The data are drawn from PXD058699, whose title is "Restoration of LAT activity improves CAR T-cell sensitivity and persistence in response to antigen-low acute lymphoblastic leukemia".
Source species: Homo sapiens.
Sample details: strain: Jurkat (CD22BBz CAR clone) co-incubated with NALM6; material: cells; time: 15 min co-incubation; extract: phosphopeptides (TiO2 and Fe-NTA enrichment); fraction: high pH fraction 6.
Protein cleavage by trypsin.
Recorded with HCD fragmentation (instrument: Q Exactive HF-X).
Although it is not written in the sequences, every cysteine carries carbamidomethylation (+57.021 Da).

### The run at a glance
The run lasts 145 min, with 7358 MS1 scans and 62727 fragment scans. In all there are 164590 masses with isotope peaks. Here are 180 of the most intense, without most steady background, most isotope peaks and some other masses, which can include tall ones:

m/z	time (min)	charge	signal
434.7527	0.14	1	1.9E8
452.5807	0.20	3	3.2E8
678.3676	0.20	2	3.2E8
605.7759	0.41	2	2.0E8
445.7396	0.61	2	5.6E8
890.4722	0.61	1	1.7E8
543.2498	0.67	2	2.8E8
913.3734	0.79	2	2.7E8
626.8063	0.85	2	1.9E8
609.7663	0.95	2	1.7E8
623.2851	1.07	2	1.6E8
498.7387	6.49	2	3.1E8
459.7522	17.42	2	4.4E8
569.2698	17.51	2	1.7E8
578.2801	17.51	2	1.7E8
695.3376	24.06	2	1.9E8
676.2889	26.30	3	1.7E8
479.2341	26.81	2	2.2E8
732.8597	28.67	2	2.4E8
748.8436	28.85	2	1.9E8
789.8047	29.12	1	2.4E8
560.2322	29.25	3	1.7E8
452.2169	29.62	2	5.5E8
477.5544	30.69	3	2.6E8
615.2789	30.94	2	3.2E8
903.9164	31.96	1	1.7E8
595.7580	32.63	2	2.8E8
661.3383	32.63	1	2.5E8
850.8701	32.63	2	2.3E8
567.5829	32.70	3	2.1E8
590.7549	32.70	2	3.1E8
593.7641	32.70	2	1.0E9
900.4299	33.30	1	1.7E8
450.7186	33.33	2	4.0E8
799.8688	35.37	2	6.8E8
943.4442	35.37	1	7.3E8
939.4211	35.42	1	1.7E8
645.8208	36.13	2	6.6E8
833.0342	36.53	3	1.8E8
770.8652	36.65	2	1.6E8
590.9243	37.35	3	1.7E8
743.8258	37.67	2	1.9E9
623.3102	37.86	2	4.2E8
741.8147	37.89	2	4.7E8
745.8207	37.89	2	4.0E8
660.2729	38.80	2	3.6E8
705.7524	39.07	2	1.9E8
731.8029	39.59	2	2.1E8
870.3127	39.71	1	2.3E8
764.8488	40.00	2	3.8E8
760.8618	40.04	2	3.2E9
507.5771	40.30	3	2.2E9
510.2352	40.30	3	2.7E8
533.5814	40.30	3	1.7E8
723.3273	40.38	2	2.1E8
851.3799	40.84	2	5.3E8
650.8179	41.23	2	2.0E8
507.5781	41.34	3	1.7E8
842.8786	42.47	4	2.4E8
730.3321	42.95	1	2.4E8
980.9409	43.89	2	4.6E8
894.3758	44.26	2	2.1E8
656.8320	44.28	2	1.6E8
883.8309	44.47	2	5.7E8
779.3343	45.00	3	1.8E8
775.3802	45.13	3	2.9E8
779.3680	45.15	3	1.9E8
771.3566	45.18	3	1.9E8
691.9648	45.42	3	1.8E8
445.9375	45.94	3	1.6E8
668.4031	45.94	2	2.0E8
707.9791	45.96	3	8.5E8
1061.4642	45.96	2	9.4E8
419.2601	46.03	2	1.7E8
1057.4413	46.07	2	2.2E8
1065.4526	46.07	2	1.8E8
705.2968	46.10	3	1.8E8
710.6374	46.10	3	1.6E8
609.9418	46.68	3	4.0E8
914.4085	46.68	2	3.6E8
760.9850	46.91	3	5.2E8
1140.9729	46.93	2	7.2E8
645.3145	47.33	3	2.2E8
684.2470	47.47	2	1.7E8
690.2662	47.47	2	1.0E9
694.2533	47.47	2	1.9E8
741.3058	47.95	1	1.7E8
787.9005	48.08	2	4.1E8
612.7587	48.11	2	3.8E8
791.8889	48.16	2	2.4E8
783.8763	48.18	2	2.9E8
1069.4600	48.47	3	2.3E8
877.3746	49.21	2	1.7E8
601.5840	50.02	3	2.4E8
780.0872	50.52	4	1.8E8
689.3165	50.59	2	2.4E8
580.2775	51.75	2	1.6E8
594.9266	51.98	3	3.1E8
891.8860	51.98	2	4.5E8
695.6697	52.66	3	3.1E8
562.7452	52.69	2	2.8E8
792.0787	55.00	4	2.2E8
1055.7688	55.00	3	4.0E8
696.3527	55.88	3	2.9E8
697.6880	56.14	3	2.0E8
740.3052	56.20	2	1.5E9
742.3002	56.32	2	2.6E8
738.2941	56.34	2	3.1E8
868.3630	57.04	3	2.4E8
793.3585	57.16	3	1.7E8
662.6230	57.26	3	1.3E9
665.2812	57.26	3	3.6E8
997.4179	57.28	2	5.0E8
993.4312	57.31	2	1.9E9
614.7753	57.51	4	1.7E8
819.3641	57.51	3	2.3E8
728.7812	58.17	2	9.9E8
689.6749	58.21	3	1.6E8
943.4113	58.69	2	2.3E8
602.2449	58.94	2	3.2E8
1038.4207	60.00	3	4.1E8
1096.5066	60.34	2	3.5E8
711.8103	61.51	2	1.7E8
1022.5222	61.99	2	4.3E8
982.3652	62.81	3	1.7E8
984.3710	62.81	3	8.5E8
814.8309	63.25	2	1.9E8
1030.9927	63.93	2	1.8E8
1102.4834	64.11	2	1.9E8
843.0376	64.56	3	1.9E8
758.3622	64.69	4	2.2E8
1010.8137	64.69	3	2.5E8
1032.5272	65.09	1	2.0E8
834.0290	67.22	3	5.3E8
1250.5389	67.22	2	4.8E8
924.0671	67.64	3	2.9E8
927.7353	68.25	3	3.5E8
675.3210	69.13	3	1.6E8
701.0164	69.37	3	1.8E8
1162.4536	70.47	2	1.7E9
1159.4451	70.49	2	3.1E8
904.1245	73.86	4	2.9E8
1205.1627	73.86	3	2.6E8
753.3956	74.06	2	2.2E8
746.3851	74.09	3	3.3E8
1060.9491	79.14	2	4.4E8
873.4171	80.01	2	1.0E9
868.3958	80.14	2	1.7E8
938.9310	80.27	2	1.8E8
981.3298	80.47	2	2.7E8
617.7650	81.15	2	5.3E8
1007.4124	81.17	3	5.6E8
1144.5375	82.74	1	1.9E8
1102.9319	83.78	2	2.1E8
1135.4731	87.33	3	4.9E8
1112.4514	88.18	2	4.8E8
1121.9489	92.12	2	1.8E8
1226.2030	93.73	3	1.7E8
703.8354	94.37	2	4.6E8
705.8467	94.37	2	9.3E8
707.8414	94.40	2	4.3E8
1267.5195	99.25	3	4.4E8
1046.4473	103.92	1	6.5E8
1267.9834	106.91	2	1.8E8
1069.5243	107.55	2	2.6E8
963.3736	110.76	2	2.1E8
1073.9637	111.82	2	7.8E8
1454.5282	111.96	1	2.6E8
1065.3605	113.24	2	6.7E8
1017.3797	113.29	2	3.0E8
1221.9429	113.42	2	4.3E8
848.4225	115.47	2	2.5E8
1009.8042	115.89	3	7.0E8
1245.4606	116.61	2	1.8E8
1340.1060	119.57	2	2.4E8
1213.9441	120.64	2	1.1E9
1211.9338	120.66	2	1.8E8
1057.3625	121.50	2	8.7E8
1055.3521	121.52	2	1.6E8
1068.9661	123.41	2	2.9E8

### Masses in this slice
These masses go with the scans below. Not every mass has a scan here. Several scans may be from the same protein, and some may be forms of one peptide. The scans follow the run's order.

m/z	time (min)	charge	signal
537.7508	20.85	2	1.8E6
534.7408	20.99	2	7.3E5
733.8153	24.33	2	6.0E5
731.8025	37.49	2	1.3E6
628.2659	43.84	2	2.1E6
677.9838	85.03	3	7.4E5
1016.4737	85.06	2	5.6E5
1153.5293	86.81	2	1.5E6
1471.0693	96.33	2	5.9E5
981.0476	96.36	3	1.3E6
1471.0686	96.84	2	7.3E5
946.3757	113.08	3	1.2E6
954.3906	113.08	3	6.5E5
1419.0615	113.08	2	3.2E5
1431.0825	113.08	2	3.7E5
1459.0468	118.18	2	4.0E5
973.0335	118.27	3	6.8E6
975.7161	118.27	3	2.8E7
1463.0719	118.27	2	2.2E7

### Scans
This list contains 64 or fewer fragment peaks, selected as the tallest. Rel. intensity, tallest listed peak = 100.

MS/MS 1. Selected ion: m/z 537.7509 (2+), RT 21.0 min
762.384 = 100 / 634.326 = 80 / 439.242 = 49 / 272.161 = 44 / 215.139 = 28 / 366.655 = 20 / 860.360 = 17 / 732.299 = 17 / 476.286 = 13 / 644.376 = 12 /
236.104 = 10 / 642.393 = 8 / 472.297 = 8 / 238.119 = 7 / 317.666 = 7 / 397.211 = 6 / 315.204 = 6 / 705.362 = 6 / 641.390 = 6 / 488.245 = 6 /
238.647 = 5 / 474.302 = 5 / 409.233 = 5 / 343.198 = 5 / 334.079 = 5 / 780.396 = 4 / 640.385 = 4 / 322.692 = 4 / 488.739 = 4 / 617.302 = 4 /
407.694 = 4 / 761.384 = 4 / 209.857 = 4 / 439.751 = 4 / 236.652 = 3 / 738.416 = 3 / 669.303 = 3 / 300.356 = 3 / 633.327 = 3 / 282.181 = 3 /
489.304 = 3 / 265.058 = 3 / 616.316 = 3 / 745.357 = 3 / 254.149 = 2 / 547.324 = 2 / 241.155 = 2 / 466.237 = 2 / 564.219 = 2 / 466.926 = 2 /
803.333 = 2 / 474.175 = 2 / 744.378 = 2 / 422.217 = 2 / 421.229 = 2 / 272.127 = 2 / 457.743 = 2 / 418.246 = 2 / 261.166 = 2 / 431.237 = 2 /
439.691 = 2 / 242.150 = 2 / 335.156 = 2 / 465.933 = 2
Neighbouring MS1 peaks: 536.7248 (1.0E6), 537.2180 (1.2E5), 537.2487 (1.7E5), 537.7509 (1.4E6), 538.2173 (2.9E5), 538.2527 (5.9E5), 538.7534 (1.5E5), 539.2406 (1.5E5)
Peptide call: TLGAPAS(+79.97)SER(+6.02)
Reliability: fairly high, 95%
Not ruled out: TLGAPASS(+79.97)ER(+6.02), very low, 5%
The fragments leave the site open.
Peak identities (first sequence):
- 215.139: b2
- 242.150: internal-LGA
- 254.149: b3-H2O
- 272.161: b3
- 315.204: a4
- 317.666: y6-H3PO4 2+
- 343.198: b4
- 366.655: y6 2+
- 397.211: y3
- 466.237: y4-H3PO4
- 564.219: y4
- 634.326: y6-H3PO4
- 705.362: y7-H3PO4
- 732.299: y6
- 762.384: y8-H3PO4
- 803.333: y7
- 860.360: y8

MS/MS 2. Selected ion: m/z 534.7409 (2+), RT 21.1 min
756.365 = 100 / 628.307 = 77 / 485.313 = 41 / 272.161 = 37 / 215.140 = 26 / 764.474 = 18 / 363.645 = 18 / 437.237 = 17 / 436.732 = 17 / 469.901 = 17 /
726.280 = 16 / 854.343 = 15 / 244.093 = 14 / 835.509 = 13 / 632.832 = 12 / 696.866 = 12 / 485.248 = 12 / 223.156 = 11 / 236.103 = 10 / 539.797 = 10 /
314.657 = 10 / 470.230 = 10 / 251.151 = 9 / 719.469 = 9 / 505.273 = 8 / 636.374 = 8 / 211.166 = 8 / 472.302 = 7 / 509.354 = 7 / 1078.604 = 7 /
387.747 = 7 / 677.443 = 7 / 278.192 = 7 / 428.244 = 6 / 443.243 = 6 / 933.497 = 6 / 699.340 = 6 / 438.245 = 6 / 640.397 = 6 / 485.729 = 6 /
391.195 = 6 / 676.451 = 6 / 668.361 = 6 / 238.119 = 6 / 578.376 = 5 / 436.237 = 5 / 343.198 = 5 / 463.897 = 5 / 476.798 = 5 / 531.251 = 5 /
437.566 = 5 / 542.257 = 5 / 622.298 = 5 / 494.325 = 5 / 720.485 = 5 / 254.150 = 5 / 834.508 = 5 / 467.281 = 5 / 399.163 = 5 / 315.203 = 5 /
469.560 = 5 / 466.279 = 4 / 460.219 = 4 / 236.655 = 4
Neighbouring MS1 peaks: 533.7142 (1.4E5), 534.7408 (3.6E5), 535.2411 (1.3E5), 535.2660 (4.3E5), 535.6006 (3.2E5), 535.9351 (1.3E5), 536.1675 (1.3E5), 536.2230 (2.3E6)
Relative to scan 1, the neutral mass is about 6.02 Da lighter. Shared peaks include that scan's b2, b3 and b4. Moved by the same mass, divided by the ion's charge: scan 1's y3 to 391.195, y6 to 726.280, y6 2+ to 363.645, y8 to 854.343.
Peptide call: TLGAPAS(+79.97)SER
Reliability: fairly high, 90%
Not ruled out: TLGAPASS(+79.97)ER, very low, 5%
The fragments leave the site open.
Peak identities (first sequence):
- 215.140: b2
- 254.150: b3-H2O
- 272.161: b3
- 314.657: y6-H3PO4 2+
- 315.203: a4
- 343.198: b4
- 363.645: y6 2+
- 391.195: y3
- 399.163: y7 2+
- 460.219: y4-H3PO4
- 531.251: y5-H3PO4
- 628.307: y6-H3PO4
- 699.340: y7-H3PO4
- 726.280: y6
- 756.365: y8-H3PO4
- 854.343: y8

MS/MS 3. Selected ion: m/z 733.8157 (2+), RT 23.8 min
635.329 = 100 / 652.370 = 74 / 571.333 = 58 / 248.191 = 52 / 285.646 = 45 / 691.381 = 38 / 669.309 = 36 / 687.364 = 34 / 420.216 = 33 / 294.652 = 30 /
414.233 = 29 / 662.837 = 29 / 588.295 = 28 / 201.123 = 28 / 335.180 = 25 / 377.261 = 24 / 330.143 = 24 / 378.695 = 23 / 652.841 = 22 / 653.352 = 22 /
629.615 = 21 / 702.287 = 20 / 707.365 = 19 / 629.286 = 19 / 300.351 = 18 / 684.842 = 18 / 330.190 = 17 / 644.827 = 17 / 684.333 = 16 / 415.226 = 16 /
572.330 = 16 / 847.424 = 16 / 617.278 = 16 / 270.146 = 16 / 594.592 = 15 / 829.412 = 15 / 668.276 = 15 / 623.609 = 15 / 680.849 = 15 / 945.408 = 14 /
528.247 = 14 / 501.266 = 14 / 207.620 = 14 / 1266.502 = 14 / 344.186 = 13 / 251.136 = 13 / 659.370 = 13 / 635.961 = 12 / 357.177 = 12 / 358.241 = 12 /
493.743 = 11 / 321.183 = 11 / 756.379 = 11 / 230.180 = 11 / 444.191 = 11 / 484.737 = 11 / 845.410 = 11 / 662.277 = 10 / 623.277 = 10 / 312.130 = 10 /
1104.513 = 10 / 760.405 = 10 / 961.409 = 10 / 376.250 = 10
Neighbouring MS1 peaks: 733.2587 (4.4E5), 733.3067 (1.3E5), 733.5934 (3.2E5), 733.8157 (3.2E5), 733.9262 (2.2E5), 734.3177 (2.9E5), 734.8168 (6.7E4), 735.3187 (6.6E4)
Peptide call: VTSSM(+15.99)SS(+79.97)PSMQPK(+4.03)
Reliability: medium, 75%
Not ruled out: VTSSM(+15.99)S(+79.97)SPSMQPK(+4.03), very low, 10%; none of these, very low, 15%
The fragments leave the site open.
Peak identities (first sequence):
- 201.123: b2
- 230.180: y2-H2O
- 248.191: y2
- 270.146: b3-H2O
- 357.177: b4-H2O
- 358.241: y3-H2O
- 376.250: y3
- 691.381: y6
- 760.405: y7-H3PO4
- 847.424: y8-H3PO4
- 945.408: y8
- 1266.502: y11

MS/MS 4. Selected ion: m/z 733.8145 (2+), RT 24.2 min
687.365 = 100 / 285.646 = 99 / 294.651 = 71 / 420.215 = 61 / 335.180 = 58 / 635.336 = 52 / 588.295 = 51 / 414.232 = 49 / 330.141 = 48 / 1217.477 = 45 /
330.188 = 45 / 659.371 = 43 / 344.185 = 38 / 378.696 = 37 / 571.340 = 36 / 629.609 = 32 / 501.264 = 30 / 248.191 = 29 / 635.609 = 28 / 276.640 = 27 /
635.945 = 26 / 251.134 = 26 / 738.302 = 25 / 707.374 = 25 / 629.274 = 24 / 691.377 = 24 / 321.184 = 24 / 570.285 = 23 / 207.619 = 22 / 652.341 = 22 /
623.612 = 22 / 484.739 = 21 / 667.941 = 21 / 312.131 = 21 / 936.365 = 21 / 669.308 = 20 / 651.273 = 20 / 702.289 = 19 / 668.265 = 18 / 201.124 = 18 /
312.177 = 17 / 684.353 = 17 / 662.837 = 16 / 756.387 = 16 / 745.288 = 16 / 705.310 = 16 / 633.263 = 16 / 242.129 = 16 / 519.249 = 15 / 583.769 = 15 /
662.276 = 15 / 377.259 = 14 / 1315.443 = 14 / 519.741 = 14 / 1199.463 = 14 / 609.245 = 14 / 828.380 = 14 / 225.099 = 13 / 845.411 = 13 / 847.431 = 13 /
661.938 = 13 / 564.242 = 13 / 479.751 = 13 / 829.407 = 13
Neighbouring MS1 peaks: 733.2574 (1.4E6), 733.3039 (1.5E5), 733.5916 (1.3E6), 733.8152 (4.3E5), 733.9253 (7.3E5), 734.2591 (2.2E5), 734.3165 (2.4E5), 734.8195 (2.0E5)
Peptide call: not identified

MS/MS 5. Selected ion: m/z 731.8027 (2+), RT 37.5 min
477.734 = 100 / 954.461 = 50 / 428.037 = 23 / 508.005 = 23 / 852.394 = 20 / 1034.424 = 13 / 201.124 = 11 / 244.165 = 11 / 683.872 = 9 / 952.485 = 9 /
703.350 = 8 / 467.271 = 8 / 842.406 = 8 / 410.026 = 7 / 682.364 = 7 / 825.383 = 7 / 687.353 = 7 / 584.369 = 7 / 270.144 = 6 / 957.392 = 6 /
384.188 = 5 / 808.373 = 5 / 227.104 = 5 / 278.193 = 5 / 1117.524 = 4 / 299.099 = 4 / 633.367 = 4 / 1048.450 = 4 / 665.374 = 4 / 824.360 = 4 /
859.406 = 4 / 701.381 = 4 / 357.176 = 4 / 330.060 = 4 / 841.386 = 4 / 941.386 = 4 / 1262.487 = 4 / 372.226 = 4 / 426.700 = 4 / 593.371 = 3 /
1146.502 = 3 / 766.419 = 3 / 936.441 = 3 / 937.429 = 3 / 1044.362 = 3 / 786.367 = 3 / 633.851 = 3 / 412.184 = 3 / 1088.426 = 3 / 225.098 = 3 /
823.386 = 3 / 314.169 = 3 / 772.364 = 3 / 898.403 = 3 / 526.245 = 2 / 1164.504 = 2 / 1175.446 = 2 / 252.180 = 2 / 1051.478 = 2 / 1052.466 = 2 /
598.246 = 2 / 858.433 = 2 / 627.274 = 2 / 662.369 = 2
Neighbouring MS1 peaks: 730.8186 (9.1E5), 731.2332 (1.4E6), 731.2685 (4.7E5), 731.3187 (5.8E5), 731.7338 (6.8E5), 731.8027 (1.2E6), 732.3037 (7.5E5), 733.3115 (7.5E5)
Peptide call: VTSSMSS(+79.97)PSM(+15.99)QPK
Reliability: fairly high, 90%
Not ruled out: n/a
Peak identities:
- 201.124: b2
- 244.165: y2
- 270.144: b3-H2O
- 357.176: b4-H2O
- 372.226: y3
- 703.350: y6
- 772.364: y7-H3PO4
- 859.406: y8-H3PO4
- 957.392: y8
- 1088.426: y9
- 1164.504: y11-H3PO4
- 1175.446: y10
- 1262.487: y11

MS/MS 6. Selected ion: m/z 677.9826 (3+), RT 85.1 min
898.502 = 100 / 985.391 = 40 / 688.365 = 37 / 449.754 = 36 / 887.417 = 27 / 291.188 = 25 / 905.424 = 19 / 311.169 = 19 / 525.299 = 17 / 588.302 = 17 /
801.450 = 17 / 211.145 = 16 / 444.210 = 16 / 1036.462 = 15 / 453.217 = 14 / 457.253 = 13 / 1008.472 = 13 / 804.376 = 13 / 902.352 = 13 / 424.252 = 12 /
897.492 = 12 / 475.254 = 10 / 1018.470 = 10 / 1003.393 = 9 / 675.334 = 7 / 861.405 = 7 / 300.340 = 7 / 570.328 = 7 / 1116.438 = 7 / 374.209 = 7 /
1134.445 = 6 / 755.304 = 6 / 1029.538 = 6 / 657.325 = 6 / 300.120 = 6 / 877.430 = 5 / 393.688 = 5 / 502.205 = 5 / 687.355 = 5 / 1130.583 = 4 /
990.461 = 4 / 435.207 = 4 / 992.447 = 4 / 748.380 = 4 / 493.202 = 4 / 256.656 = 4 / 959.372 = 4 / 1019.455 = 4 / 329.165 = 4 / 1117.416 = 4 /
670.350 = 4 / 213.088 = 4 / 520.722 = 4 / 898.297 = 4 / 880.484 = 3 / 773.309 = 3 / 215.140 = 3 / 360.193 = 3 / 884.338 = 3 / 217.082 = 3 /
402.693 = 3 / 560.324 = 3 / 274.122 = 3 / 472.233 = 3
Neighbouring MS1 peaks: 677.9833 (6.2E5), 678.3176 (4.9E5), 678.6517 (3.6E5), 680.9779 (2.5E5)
Peptide call: R(+6.02)QPS(+79.97)MSETMPLYTLCK(+4.03)
Reliability: high, 98%
Not ruled out: n/a
Peak identities:
- 211.145: internal-PL
- 215.140: internal-TL
- 217.082: internal-SE
- 274.122: internal-LC
- 291.188: b2
- 311.169: y2
- 374.209: internal-PLY
- 402.693: b7-H3PO4 2+
- 424.252: y3
- 449.754: y7 2+
- 453.217: b8-H3PO4 2+
- 475.254: internal-PLYT
- 493.202: b8-H2O 2+
- 502.205: b8 2+
- 525.299: y4
- 588.302: b5-H3PO4
- 670.350: y5-H2O
- 675.334: b6-H3PO4
- 688.365: y5
- 755.304: b6-H2O
- 773.309: b6
- 801.450: y6
- 804.376: b7-H3PO4
- 880.484: y7-H2O
- 884.338: b7-H2O
- 898.502: y7
- 902.352: b7
- 905.424: b8-H3PO4
- 985.391: b8-H2O
- 1003.393: b8
- 1029.538: y8
- 1036.462: b9-H3PO4
- 1116.438: b9-H2O
- 1117.416: b9-NH3
- 1130.583: y9
- 1134.445: b9

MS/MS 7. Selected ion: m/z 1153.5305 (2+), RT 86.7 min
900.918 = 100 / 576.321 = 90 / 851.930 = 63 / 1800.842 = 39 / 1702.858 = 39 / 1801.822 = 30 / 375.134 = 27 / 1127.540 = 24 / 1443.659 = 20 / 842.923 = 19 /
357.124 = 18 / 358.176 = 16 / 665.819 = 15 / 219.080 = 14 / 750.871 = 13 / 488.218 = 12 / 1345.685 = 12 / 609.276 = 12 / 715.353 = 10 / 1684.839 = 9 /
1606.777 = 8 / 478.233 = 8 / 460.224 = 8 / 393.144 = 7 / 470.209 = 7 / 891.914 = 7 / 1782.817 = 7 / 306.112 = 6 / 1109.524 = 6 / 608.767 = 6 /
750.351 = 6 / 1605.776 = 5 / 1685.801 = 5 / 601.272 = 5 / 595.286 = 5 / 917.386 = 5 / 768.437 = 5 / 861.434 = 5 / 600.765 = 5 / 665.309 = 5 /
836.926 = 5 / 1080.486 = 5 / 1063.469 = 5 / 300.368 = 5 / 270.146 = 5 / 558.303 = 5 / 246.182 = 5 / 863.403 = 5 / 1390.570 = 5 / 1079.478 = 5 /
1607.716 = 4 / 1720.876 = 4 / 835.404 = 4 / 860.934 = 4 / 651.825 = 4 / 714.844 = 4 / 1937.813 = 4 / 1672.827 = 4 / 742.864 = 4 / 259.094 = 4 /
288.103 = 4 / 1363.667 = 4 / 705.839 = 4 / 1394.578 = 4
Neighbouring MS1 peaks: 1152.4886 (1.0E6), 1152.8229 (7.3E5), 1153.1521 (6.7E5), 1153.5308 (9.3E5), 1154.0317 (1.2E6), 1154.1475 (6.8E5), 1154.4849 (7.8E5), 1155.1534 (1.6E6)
Peptide call: SMSSIPPYPASSLASSS(+79.97)PPGSGR(+6.02)
Reliability: low, 60%
Not ruled out: SMSSIPPYPASSLAS(+79.97)SSPPGSGR(+6.02), very low, 20%; SMSSIPPYPASSLASS(+79.97)SPPGSGR(+6.02), very low, 10%
The fragments leave the site open.
Peak identities (first sequence):
- 219.080: b2
- 288.103: b3-H2O
- 306.112: b3
- 358.176: internal-PPY
- 375.134: b4-H2O
- 393.144: b4
- 488.218: b5-H2O
- 576.321: y6
- 835.404: a8
- 851.930: y18-H3PO4 2+
- 863.403: b8
- 891.914: y18-H2O 2+
- 900.918: y18 2+
- 917.386: y9
- 1345.685: y15-H3PO4
- 1443.659: y15
- 1702.858: y18-H3PO4
- 1782.817: y18-H2O
- 1800.842: y18

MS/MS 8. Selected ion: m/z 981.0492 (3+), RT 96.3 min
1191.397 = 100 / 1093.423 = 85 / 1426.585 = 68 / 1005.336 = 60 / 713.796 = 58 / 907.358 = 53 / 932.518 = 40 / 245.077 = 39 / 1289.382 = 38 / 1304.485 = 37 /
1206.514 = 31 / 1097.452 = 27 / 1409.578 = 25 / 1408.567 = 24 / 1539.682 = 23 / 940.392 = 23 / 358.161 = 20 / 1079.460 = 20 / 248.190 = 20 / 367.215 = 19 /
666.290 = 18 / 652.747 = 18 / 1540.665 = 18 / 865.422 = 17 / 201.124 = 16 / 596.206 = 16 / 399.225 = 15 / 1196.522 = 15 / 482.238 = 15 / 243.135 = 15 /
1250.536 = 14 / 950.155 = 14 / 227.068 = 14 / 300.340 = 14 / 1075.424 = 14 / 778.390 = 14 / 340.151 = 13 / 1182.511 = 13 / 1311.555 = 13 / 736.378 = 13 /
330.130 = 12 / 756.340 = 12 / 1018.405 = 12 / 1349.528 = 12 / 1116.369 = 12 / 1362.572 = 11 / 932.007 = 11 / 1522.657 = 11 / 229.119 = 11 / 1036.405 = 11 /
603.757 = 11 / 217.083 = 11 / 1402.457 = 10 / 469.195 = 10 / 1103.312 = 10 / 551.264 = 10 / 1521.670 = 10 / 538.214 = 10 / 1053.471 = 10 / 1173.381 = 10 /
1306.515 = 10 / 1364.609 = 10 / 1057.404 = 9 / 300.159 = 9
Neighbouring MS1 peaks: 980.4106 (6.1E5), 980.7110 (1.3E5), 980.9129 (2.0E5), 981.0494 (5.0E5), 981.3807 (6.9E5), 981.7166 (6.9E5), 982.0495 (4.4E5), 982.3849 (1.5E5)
Peptide call: EDLESM(+15.99)DK(+4.03)EVDDILGEGS(+79.97)DDS(+79.97)DSEK(+4.03)
Reliability: high, 98%
Not ruled out: n/a
Peak identities:
- 201.124: internal-DL-CO
- 217.083: a2
- 227.068: b2-H2O
- 229.119: internal-DL
- 243.135: internal-LE
- 245.077: b2
- 330.130: internal-VDD
- 340.151: b3-H2O
- 358.161: b3
- 367.215: y3
- 399.225: internal-DILG
- 469.195: b4-H2O
- 482.238: y4
- 551.264: y5-H3PO4
- 596.206: y11-H3PO4 2+
- 652.747: y12-H3PO4 2+
- 666.290: y6-H3PO4
- 713.796: b12 2+
- 1005.336: y9-H3PO4
- 1079.460: b9-H2O
- 1097.452: b9
- 1103.312: y9
- 1191.397: y11-H3PO4
- 1196.522: b10
- 1289.382: y11
- 1304.485: y12-H3PO4
- 1311.555: b11
- 1402.457: y12
- 1408.567: b12-H2O
- 1409.578: b12-NH3
- 1426.585: b12
- 1521.670: b13-H2O
- 1522.657: b13-NH3
- 1539.682: b13

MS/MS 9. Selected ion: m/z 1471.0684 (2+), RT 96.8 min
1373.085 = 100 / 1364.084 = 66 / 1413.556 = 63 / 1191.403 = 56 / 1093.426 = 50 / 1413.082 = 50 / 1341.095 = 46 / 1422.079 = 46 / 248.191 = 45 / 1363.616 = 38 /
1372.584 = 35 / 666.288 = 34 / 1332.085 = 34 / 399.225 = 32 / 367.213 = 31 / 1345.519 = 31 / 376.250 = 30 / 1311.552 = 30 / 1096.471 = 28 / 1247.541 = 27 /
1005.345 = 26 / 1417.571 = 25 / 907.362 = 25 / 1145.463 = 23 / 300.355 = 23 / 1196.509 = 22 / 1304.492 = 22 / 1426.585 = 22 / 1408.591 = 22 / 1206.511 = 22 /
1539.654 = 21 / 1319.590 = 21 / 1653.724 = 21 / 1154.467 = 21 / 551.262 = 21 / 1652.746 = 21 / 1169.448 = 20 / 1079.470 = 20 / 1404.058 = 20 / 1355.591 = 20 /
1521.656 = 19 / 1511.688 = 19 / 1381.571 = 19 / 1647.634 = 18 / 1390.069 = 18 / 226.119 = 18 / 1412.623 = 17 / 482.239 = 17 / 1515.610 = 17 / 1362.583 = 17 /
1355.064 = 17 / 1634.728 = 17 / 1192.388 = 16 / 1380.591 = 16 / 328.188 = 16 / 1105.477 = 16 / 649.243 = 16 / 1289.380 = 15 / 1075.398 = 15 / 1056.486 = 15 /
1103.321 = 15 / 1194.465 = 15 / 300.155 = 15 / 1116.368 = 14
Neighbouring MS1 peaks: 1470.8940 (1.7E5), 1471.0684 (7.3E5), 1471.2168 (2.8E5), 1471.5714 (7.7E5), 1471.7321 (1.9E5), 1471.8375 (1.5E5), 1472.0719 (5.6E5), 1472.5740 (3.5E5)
Same neutral mass as scan 8, at another charge. Shared peaks include scan 8's b10, b11, b12, b13, y3, y4, y9 and y11.
Peptide call: EDLESM(+15.99)DK(+4.03)EVDDILGEGS(+79.97)DDS(+79.97)DSEK(+4.03)
Reliability: fairly high, 90%
Not ruled out: n/a
Peak identities:
- 300.155: internal-LGE
- 367.213: y3
- 399.225: internal-DILG
- 482.239: y4
- 551.262: y5-H3PO4
- 649.243: y5
- 666.288: y6-H3PO4
- 1005.345: y9-H3PO4
- 1079.470: b9-H2O
- 1103.321: y9
- 1191.403: y11-H3PO4
- 1196.509: b10
- 1289.380: y11
- 1304.492: y12-H3PO4
- 1311.552: b11
- 1362.583: b12-CH4SO
- 1408.591: b12-H2O
- 1417.571: y13-H3PO4
- 1422.079: precursor-H3PO4 2+
- 1426.585: b12
- 1521.656: b13-H2O
- 1539.654: b13
- 1634.728: b14-H2O
- 1647.634: y15-H3PO4
- 1652.746: b14

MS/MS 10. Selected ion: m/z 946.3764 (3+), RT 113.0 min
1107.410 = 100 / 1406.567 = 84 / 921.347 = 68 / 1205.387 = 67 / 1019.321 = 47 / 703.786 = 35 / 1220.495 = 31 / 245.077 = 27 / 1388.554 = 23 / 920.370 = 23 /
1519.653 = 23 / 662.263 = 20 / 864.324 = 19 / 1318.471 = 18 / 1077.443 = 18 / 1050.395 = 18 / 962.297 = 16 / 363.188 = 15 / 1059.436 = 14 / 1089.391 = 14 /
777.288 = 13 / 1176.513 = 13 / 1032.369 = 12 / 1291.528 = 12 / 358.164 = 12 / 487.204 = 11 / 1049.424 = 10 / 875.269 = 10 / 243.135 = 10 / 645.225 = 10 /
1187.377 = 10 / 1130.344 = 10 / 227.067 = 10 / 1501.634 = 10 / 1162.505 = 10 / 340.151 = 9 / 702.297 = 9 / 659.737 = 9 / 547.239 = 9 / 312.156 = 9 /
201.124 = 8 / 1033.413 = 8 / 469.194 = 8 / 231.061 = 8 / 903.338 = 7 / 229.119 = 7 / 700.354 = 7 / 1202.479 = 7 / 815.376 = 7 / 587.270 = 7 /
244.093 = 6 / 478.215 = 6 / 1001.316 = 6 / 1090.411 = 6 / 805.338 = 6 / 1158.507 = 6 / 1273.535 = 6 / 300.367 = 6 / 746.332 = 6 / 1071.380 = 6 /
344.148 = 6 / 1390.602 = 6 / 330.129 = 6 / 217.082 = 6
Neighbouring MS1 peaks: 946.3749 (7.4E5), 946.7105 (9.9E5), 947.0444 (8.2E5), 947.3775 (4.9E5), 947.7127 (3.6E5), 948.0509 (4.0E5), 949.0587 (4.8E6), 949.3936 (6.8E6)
Peptide call: EDLESMDKEVDDILGEGSDDS(+79.97)DSEK
Reliability: high, 99%
Not ruled out: n/a
Peak identities:
- 201.124: internal-DL-CO
- 217.082: a2
- 227.067: b2-H2O
- 229.119: internal-DL
- 231.061: internal-DD
- 243.135: internal-LE
- 244.093: internal-GEG
- 245.077: b2
- 330.129: internal-VDD
- 340.151: b3-H2O
- 344.148: internal-EVD
- 358.164: b3
- 363.188: y3
- 469.194: b4-H2O
- 478.215: y4
- 487.204: b4
- 547.239: y5-H3PO4
- 659.737: y12 2+
- 662.263: y6-H3PO4
- 703.786: b12 2+
- 777.288: y7-H3PO4
- 864.324: y8-H3PO4
- 875.269: y7
- 921.347: y9-H3PO4
- 962.297: y8
- 1001.316: y9-H2O
- 1019.321: y9
- 1050.395: y10-H3PO4
- 1059.436: b9-H2O
- 1077.443: b9
- 1107.410: y11-H3PO4
- 1158.507: b10-H2O
- 1176.513: b10
- 1187.377: y11-H2O
- 1205.387: y11
- 1220.495: y12-H3PO4
- 1273.535: b11-H2O
- 1291.528: b11
- 1318.471: y12
- 1388.554: b12-H2O
- 1406.567: b12
- 1501.634: b13-H2O
- 1519.653: b13

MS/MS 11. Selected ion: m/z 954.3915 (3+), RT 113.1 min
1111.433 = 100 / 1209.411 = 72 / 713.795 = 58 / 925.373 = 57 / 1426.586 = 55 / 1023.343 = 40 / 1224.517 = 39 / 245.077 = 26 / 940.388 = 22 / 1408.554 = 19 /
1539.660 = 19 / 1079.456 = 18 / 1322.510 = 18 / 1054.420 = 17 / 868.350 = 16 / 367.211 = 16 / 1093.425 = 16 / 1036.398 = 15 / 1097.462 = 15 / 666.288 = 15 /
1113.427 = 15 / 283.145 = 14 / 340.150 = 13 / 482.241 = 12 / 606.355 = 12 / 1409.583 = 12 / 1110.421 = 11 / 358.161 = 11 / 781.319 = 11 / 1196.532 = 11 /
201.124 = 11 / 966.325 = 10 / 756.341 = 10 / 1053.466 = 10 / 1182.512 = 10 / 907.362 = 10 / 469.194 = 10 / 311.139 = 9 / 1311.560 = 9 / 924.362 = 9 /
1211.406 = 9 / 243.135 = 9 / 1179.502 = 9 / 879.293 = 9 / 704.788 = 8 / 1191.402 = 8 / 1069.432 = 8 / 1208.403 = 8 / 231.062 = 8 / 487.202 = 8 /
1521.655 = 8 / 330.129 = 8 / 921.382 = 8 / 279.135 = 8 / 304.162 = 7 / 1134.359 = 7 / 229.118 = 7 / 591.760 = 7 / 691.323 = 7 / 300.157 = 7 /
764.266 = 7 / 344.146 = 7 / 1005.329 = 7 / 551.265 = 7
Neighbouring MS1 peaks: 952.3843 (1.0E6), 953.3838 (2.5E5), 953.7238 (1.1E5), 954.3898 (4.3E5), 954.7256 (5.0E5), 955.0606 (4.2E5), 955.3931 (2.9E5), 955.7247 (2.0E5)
Compared with scan 9, this peptide measures about 79.97 Da lighter. The peaks in common include scan 9's b10, b11, b12, b13, y3 and y4. Shifted by that mass: scan 9's y9 to 1023.343, y11 to 1209.411.
Peptide call: EDLESM(+15.99)DK(+4.03)EVDDILGEGSDDS(+79.97)DSEK(+4.03)
Reliability: high, 99%
Not ruled out: n/a
Peak identities:
- 201.124: internal-DL-CO
- 229.118: internal-DL
- 231.062: internal-DD
- 243.135: internal-LE
- 245.077: b2
- 300.157: internal-LGE
- 330.129: internal-VDD
- 340.150: b3-H2O
- 344.146: internal-EVD
- 358.161: b3
- 367.211: y3
- 469.194: b4-H2O
- 482.241: y4
- 487.202: b4
- 551.265: y5-H3PO4
- 666.288: y6-H3PO4
- 704.788: b12-H2O 2+
- 713.795: b12 2+
- 764.266: y6
- 781.319: y7-H3PO4
- 868.350: y8-H3PO4
- 879.293: y7
- 925.373: y9-H3PO4
- 966.325: y8
- 1005.329: y9-H2O
- 1023.343: y9
- 1054.420: y10-H3PO4
- 1079.456: b9-H2O
- 1097.462: b9
- 1111.433: y11-H3PO4
- 1179.502: b10-NH3
- 1191.402: y11-H2O
- 1196.532: b10
- 1209.411: y11
- 1224.517: y12-H3PO4
- 1311.560: b11
- 1426.586: b12
- 1521.655: b13-H2O
- 1539.660: b13

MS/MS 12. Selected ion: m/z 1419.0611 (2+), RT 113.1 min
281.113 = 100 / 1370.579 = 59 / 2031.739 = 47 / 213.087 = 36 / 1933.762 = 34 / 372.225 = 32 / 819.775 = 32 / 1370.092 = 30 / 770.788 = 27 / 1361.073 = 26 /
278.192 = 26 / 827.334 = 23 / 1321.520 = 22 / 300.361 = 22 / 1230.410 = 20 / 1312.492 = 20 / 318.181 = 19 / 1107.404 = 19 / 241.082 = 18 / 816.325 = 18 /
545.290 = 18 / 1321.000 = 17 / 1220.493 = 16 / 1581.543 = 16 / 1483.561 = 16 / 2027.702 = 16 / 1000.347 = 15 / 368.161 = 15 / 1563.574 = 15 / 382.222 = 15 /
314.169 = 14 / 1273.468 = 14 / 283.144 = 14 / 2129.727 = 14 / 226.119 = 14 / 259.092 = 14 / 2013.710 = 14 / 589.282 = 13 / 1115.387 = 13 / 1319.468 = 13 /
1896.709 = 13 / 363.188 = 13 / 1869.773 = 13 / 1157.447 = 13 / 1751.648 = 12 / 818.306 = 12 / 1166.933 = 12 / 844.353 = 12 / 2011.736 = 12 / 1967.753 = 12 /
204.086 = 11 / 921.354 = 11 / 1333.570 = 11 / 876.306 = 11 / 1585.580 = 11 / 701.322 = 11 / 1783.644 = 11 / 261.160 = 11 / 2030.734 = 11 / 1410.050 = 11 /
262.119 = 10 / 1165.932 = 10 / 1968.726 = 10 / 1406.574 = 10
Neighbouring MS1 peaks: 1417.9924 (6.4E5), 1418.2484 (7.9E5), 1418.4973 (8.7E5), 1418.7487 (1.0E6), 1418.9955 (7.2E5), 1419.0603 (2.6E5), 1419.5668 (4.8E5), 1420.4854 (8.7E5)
Peptide call: EDLESMDKEVDDILGEGSDDS(+79.97)DSEK
Reliability: low, 40%
Not ruled out: EDLESMDKEVDDILGEGS(+79.97)DDSDSEK, very low, 20%; none of these, low, 40%
The fragments leave the site open.
Peak identities (first sequence):
- 363.188: y3
- 921.354: y9-H3PO4
- 1107.404: y11-H3PO4
- 1166.933: y21-H2O 2+
- 1220.493: y12-H3PO4
- 1333.570: y13-H3PO4
- 1370.092: precursor-H3PO4 2+
- 1406.574: b12
- 1410.050: precursor-H2O 2+

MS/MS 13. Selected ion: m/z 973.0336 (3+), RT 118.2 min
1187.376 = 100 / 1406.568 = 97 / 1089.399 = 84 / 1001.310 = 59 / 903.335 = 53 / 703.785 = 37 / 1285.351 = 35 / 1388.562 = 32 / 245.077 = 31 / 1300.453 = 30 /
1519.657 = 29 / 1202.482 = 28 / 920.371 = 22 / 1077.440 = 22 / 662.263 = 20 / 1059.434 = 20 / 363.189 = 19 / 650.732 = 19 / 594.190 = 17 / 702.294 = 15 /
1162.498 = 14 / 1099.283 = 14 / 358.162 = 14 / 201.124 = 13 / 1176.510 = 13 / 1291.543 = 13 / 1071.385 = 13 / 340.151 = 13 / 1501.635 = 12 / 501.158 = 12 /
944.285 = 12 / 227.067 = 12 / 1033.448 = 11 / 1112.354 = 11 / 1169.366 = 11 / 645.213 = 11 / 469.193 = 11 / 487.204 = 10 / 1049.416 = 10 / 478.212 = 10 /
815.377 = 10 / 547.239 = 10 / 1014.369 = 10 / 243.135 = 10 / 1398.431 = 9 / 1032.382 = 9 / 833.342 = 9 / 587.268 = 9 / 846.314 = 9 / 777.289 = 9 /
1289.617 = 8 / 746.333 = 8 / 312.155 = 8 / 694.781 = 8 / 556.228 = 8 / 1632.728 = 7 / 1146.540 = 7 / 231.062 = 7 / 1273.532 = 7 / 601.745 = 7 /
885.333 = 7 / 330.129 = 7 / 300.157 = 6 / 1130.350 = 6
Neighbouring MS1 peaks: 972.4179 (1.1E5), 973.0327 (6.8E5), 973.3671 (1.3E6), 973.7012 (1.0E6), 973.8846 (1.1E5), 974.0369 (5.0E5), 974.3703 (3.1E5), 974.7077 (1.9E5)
Against scan 10, this peptide measures about 79.97 Da heavier. The peaks in common include that scan's b9, b10, b11, b12, b12 2+, b13, y3 and y4. Moved by the same mass: that scan's y9 to 1099.283, y11 to 1285.351, y12 to 1398.431.
Peptide call: EDLESMDKEVDDILGEGS(+79.97)DDS(+79.97)DSEK
Reliability: high, 98%
Not ruled out: n/a
Peak identities:
- 227.067: b2-H2O
- 231.062: internal-DD
- 243.135: internal-LE
- 245.077: b2
- 300.157: internal-LGE
- 330.129: internal-VDD
- 340.151: b3-H2O
- 358.162: b3
- 363.189: y3
- 469.193: b4-H2O
- 478.212: y4
- 487.204: b4
- 501.158: y9-H3PO4 2+
- 547.239: y5-H3PO4
- 556.228: b5-H2O
- 594.190: y11-H3PO4 2+
- 645.213: y5
- 650.732: y12-H3PO4 2+
- 662.263: y6-H3PO4
- 694.781: b12-H2O 2+
- 703.785: b12 2+
- 777.289: y7-H3PO4
- 944.285: y8-H3PO4
- 1001.310: y9-H3PO4
- 1059.434: b9-H2O
- 1077.440: b9
- 1099.283: y9
- 1130.350: y10-H3PO4
- 1176.510: b10
- 1187.376: y11-H3PO4
- 1273.532: b11-H2O
- 1285.351: y11
- 1291.543: b11
- 1300.453: y12-H3PO4
- 1388.562: b12-H2O
- 1398.431: y12
- 1406.568: b12
- 1501.635: b13-H2O
- 1519.657: b13
- 1632.728: b14

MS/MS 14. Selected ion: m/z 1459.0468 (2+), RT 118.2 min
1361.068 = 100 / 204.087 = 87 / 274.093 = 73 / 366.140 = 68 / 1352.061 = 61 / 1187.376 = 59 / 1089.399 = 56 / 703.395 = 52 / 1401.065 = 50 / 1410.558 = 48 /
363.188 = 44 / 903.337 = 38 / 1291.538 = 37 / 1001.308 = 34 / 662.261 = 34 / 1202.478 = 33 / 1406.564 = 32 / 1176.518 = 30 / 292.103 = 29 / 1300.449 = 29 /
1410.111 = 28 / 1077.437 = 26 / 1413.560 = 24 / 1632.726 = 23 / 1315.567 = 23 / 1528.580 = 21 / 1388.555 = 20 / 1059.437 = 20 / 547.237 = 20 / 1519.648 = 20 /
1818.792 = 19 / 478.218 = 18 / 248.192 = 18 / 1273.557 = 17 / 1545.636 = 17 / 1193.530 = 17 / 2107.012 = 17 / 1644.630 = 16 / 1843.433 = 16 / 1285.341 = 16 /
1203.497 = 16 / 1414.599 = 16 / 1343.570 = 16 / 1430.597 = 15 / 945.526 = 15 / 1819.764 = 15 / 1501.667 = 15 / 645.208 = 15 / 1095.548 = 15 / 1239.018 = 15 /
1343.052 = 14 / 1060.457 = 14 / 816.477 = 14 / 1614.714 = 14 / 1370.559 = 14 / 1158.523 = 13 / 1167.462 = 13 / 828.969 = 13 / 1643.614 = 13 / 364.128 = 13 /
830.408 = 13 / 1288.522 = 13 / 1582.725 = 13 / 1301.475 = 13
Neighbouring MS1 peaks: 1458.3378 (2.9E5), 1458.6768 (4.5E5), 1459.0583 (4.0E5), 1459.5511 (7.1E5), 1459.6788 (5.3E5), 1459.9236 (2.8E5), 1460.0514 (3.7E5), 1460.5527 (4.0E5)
The same neutral mass as scan 13, at another charge and at about the same time. The peaks in common include scan 13's b11, b12, b13, b14, y3, y4, y5 and y11.
Peptide call: EDLESMDKEVDDILGEGS(+79.97)DDS(+79.97)DSEK
Reliability: fairly high, 90%
Not ruled out: n/a
Peak identities:
- 363.188: y3
- 478.218: y4
- 547.237: y5-H3PO4
- 645.208: y5
- 662.261: y6-H3PO4
- 1001.308: y9-H3PO4
- 1059.437: b9-H2O
- 1077.437: b9
- 1176.518: b10
- 1187.376: y11-H3PO4
- 1285.341: y11
- 1291.538: b11
- 1300.449: y12-H3PO4
- 1388.555: b12-H2O
- 1406.564: b12
- 1413.560: y13-H3PO4
- 1519.648: b13
- 1528.580: y14-H3PO4
- 1614.714: b14-H2O
- 1632.726: b14
- 1643.614: y15-H3PO4
- 1644.630: y15-H3PO4 13C
- 1818.792: b16

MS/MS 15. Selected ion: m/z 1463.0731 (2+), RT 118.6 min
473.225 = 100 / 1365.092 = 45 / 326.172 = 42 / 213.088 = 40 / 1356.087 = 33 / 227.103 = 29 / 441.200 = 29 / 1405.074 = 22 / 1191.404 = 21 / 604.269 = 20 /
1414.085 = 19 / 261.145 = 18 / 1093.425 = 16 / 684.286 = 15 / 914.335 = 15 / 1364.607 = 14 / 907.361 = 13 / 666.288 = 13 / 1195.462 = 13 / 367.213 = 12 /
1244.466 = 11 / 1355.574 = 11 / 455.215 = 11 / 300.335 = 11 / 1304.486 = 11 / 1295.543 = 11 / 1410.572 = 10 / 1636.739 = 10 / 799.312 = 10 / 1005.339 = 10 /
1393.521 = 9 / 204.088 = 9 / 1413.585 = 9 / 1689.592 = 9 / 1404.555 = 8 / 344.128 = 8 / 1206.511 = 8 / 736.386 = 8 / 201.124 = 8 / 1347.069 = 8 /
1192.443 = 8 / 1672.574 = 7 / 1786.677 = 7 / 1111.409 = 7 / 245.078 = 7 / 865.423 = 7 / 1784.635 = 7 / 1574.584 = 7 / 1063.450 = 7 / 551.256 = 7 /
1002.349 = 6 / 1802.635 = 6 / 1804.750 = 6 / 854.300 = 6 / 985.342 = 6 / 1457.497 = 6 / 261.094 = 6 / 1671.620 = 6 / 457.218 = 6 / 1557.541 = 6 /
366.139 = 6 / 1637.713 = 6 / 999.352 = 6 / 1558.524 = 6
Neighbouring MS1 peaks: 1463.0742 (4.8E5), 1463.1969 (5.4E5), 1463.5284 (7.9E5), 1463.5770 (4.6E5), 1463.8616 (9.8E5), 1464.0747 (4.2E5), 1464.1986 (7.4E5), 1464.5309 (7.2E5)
Compared with scan 9, the neutral mass is about 15.99 Da lighter. Shared peaks include that scan's y3. Shifted by that mass: that scan's b11 to 1295.543, b12 to 1410.572, b14 to 1636.739.
Peptide call: EDLESMDK(+4.03)EVDDILGEGS(+79.97)DDS(+79.97)DSEK(+4.03)
Reliability: fairly high, 85%
Not ruled out: EDLESMDK(+4.03)EVDDILGEGS(+79.97)DDSDS(+79.97)EK(+4.03), very low, 5%
The fragments leave the site open.
Peak identities (first sequence):
- 245.078: b2
- 367.213: y3
- 551.256: y5-H3PO4
- 666.288: y6-H3PO4
- 1005.339: y9-H3PO4
- 1063.450: b9-H2O
- 1191.404: y11-H3PO4
- 1295.543: b11
- 1304.486: y12-H3PO4
- 1393.521: b12-NH3
- 1410.572: b12
- 1414.085: precursor-H3PO4 2+
- 1636.739: b14

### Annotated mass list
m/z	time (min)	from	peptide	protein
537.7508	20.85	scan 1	TLGAPAS(+79.97)SER(+6.02) (site uncertain)	CTDP1
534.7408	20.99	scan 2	TLGAPAS(+79.97)SER (site uncertain)	CTDP1
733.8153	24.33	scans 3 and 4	VTSSM(+15.99)SS(+79.97)PSMQPK(+4.03) (site uncertain)	PPFIA1
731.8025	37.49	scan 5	VTSSMSS(+79.97)PSM(+15.99)QPK	PPFIA1
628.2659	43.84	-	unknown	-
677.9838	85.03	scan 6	R(+6.02)QPS(+79.97)MSETMPLYTLCK(+4.03)	CTDP1
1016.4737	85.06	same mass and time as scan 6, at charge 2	R(+6.02)QPS(+79.97)MSETMPLYTLCK(+4.03)	CTDP1
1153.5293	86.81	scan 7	SMSSIPPYPASSLASSS(+79.97)PPGSGR(+6.02) (site uncertain)	PPFIA1
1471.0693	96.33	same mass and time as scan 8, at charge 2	EDLESM(+15.99)DK(+4.03)EVDDILGEGS(+79.97)DDS(+79.97)DSEK(+4.03)	CTDP1
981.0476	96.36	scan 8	EDLESM(+15.99)DK(+4.03)EVDDILGEGS(+79.97)DDS(+79.97)DSEK(+4.03)	CTDP1
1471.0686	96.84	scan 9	EDLESM(+15.99)DK(+4.03)EVDDILGEGS(+79.97)DDS(+79.97)DSEK(+4.03)	CTDP1
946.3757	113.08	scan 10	EDLESMDKEVDDILGEGSDDS(+79.97)DSEK	CTDP1
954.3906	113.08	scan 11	EDLESM(+15.99)DK(+4.03)EVDDILGEGSDDS(+79.97)DSEK(+4.03)	CTDP1
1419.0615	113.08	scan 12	EDLESMDKEVDDILGEGSDDS(+79.97)DSEK (only a guess)	CTDP1, if the peptide is right
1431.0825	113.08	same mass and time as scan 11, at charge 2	EDLESM(+15.99)DK(+4.03)EVDDILGEGSDDS(+79.97)DSEK(+4.03)	CTDP1
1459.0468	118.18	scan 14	EDLESMDKEVDDILGEGS(+79.97)DDS(+79.97)DSEK	CTDP1
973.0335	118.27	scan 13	EDLESMDKEVDDILGEGS(+79.97)DDS(+79.97)DSEK	CTDP1
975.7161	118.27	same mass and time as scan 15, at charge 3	EDLESMDK(+4.03)EVDDILGEGS(+79.97)DDS(+79.97)DSEK(+4.03) (site uncertain)	CTDP1
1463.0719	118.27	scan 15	EDLESMDK(+4.03)EVDDILGEGS(+79.97)DDS(+79.97)DSEK(+4.03) (site uncertain)	CTDP1

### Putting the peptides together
- Scans 1, 2, 6, 8, 9, 10, 11, 13, 14 and 15: 3 peptides of RNA polymerase II subunit A C-terminal domain phosphatase (CTDP1, Q9Y5B0). These scans cover residues 836-876 and 898-907 of its 961 residues. Scan 12 may belong here too.
- Scans 3, 5 and 7: 2 peptides of Liprin-alpha-1 (PPFIA1, Q13136). These scans cover residues 677-699 and 1166-1178 of its 1202 residues.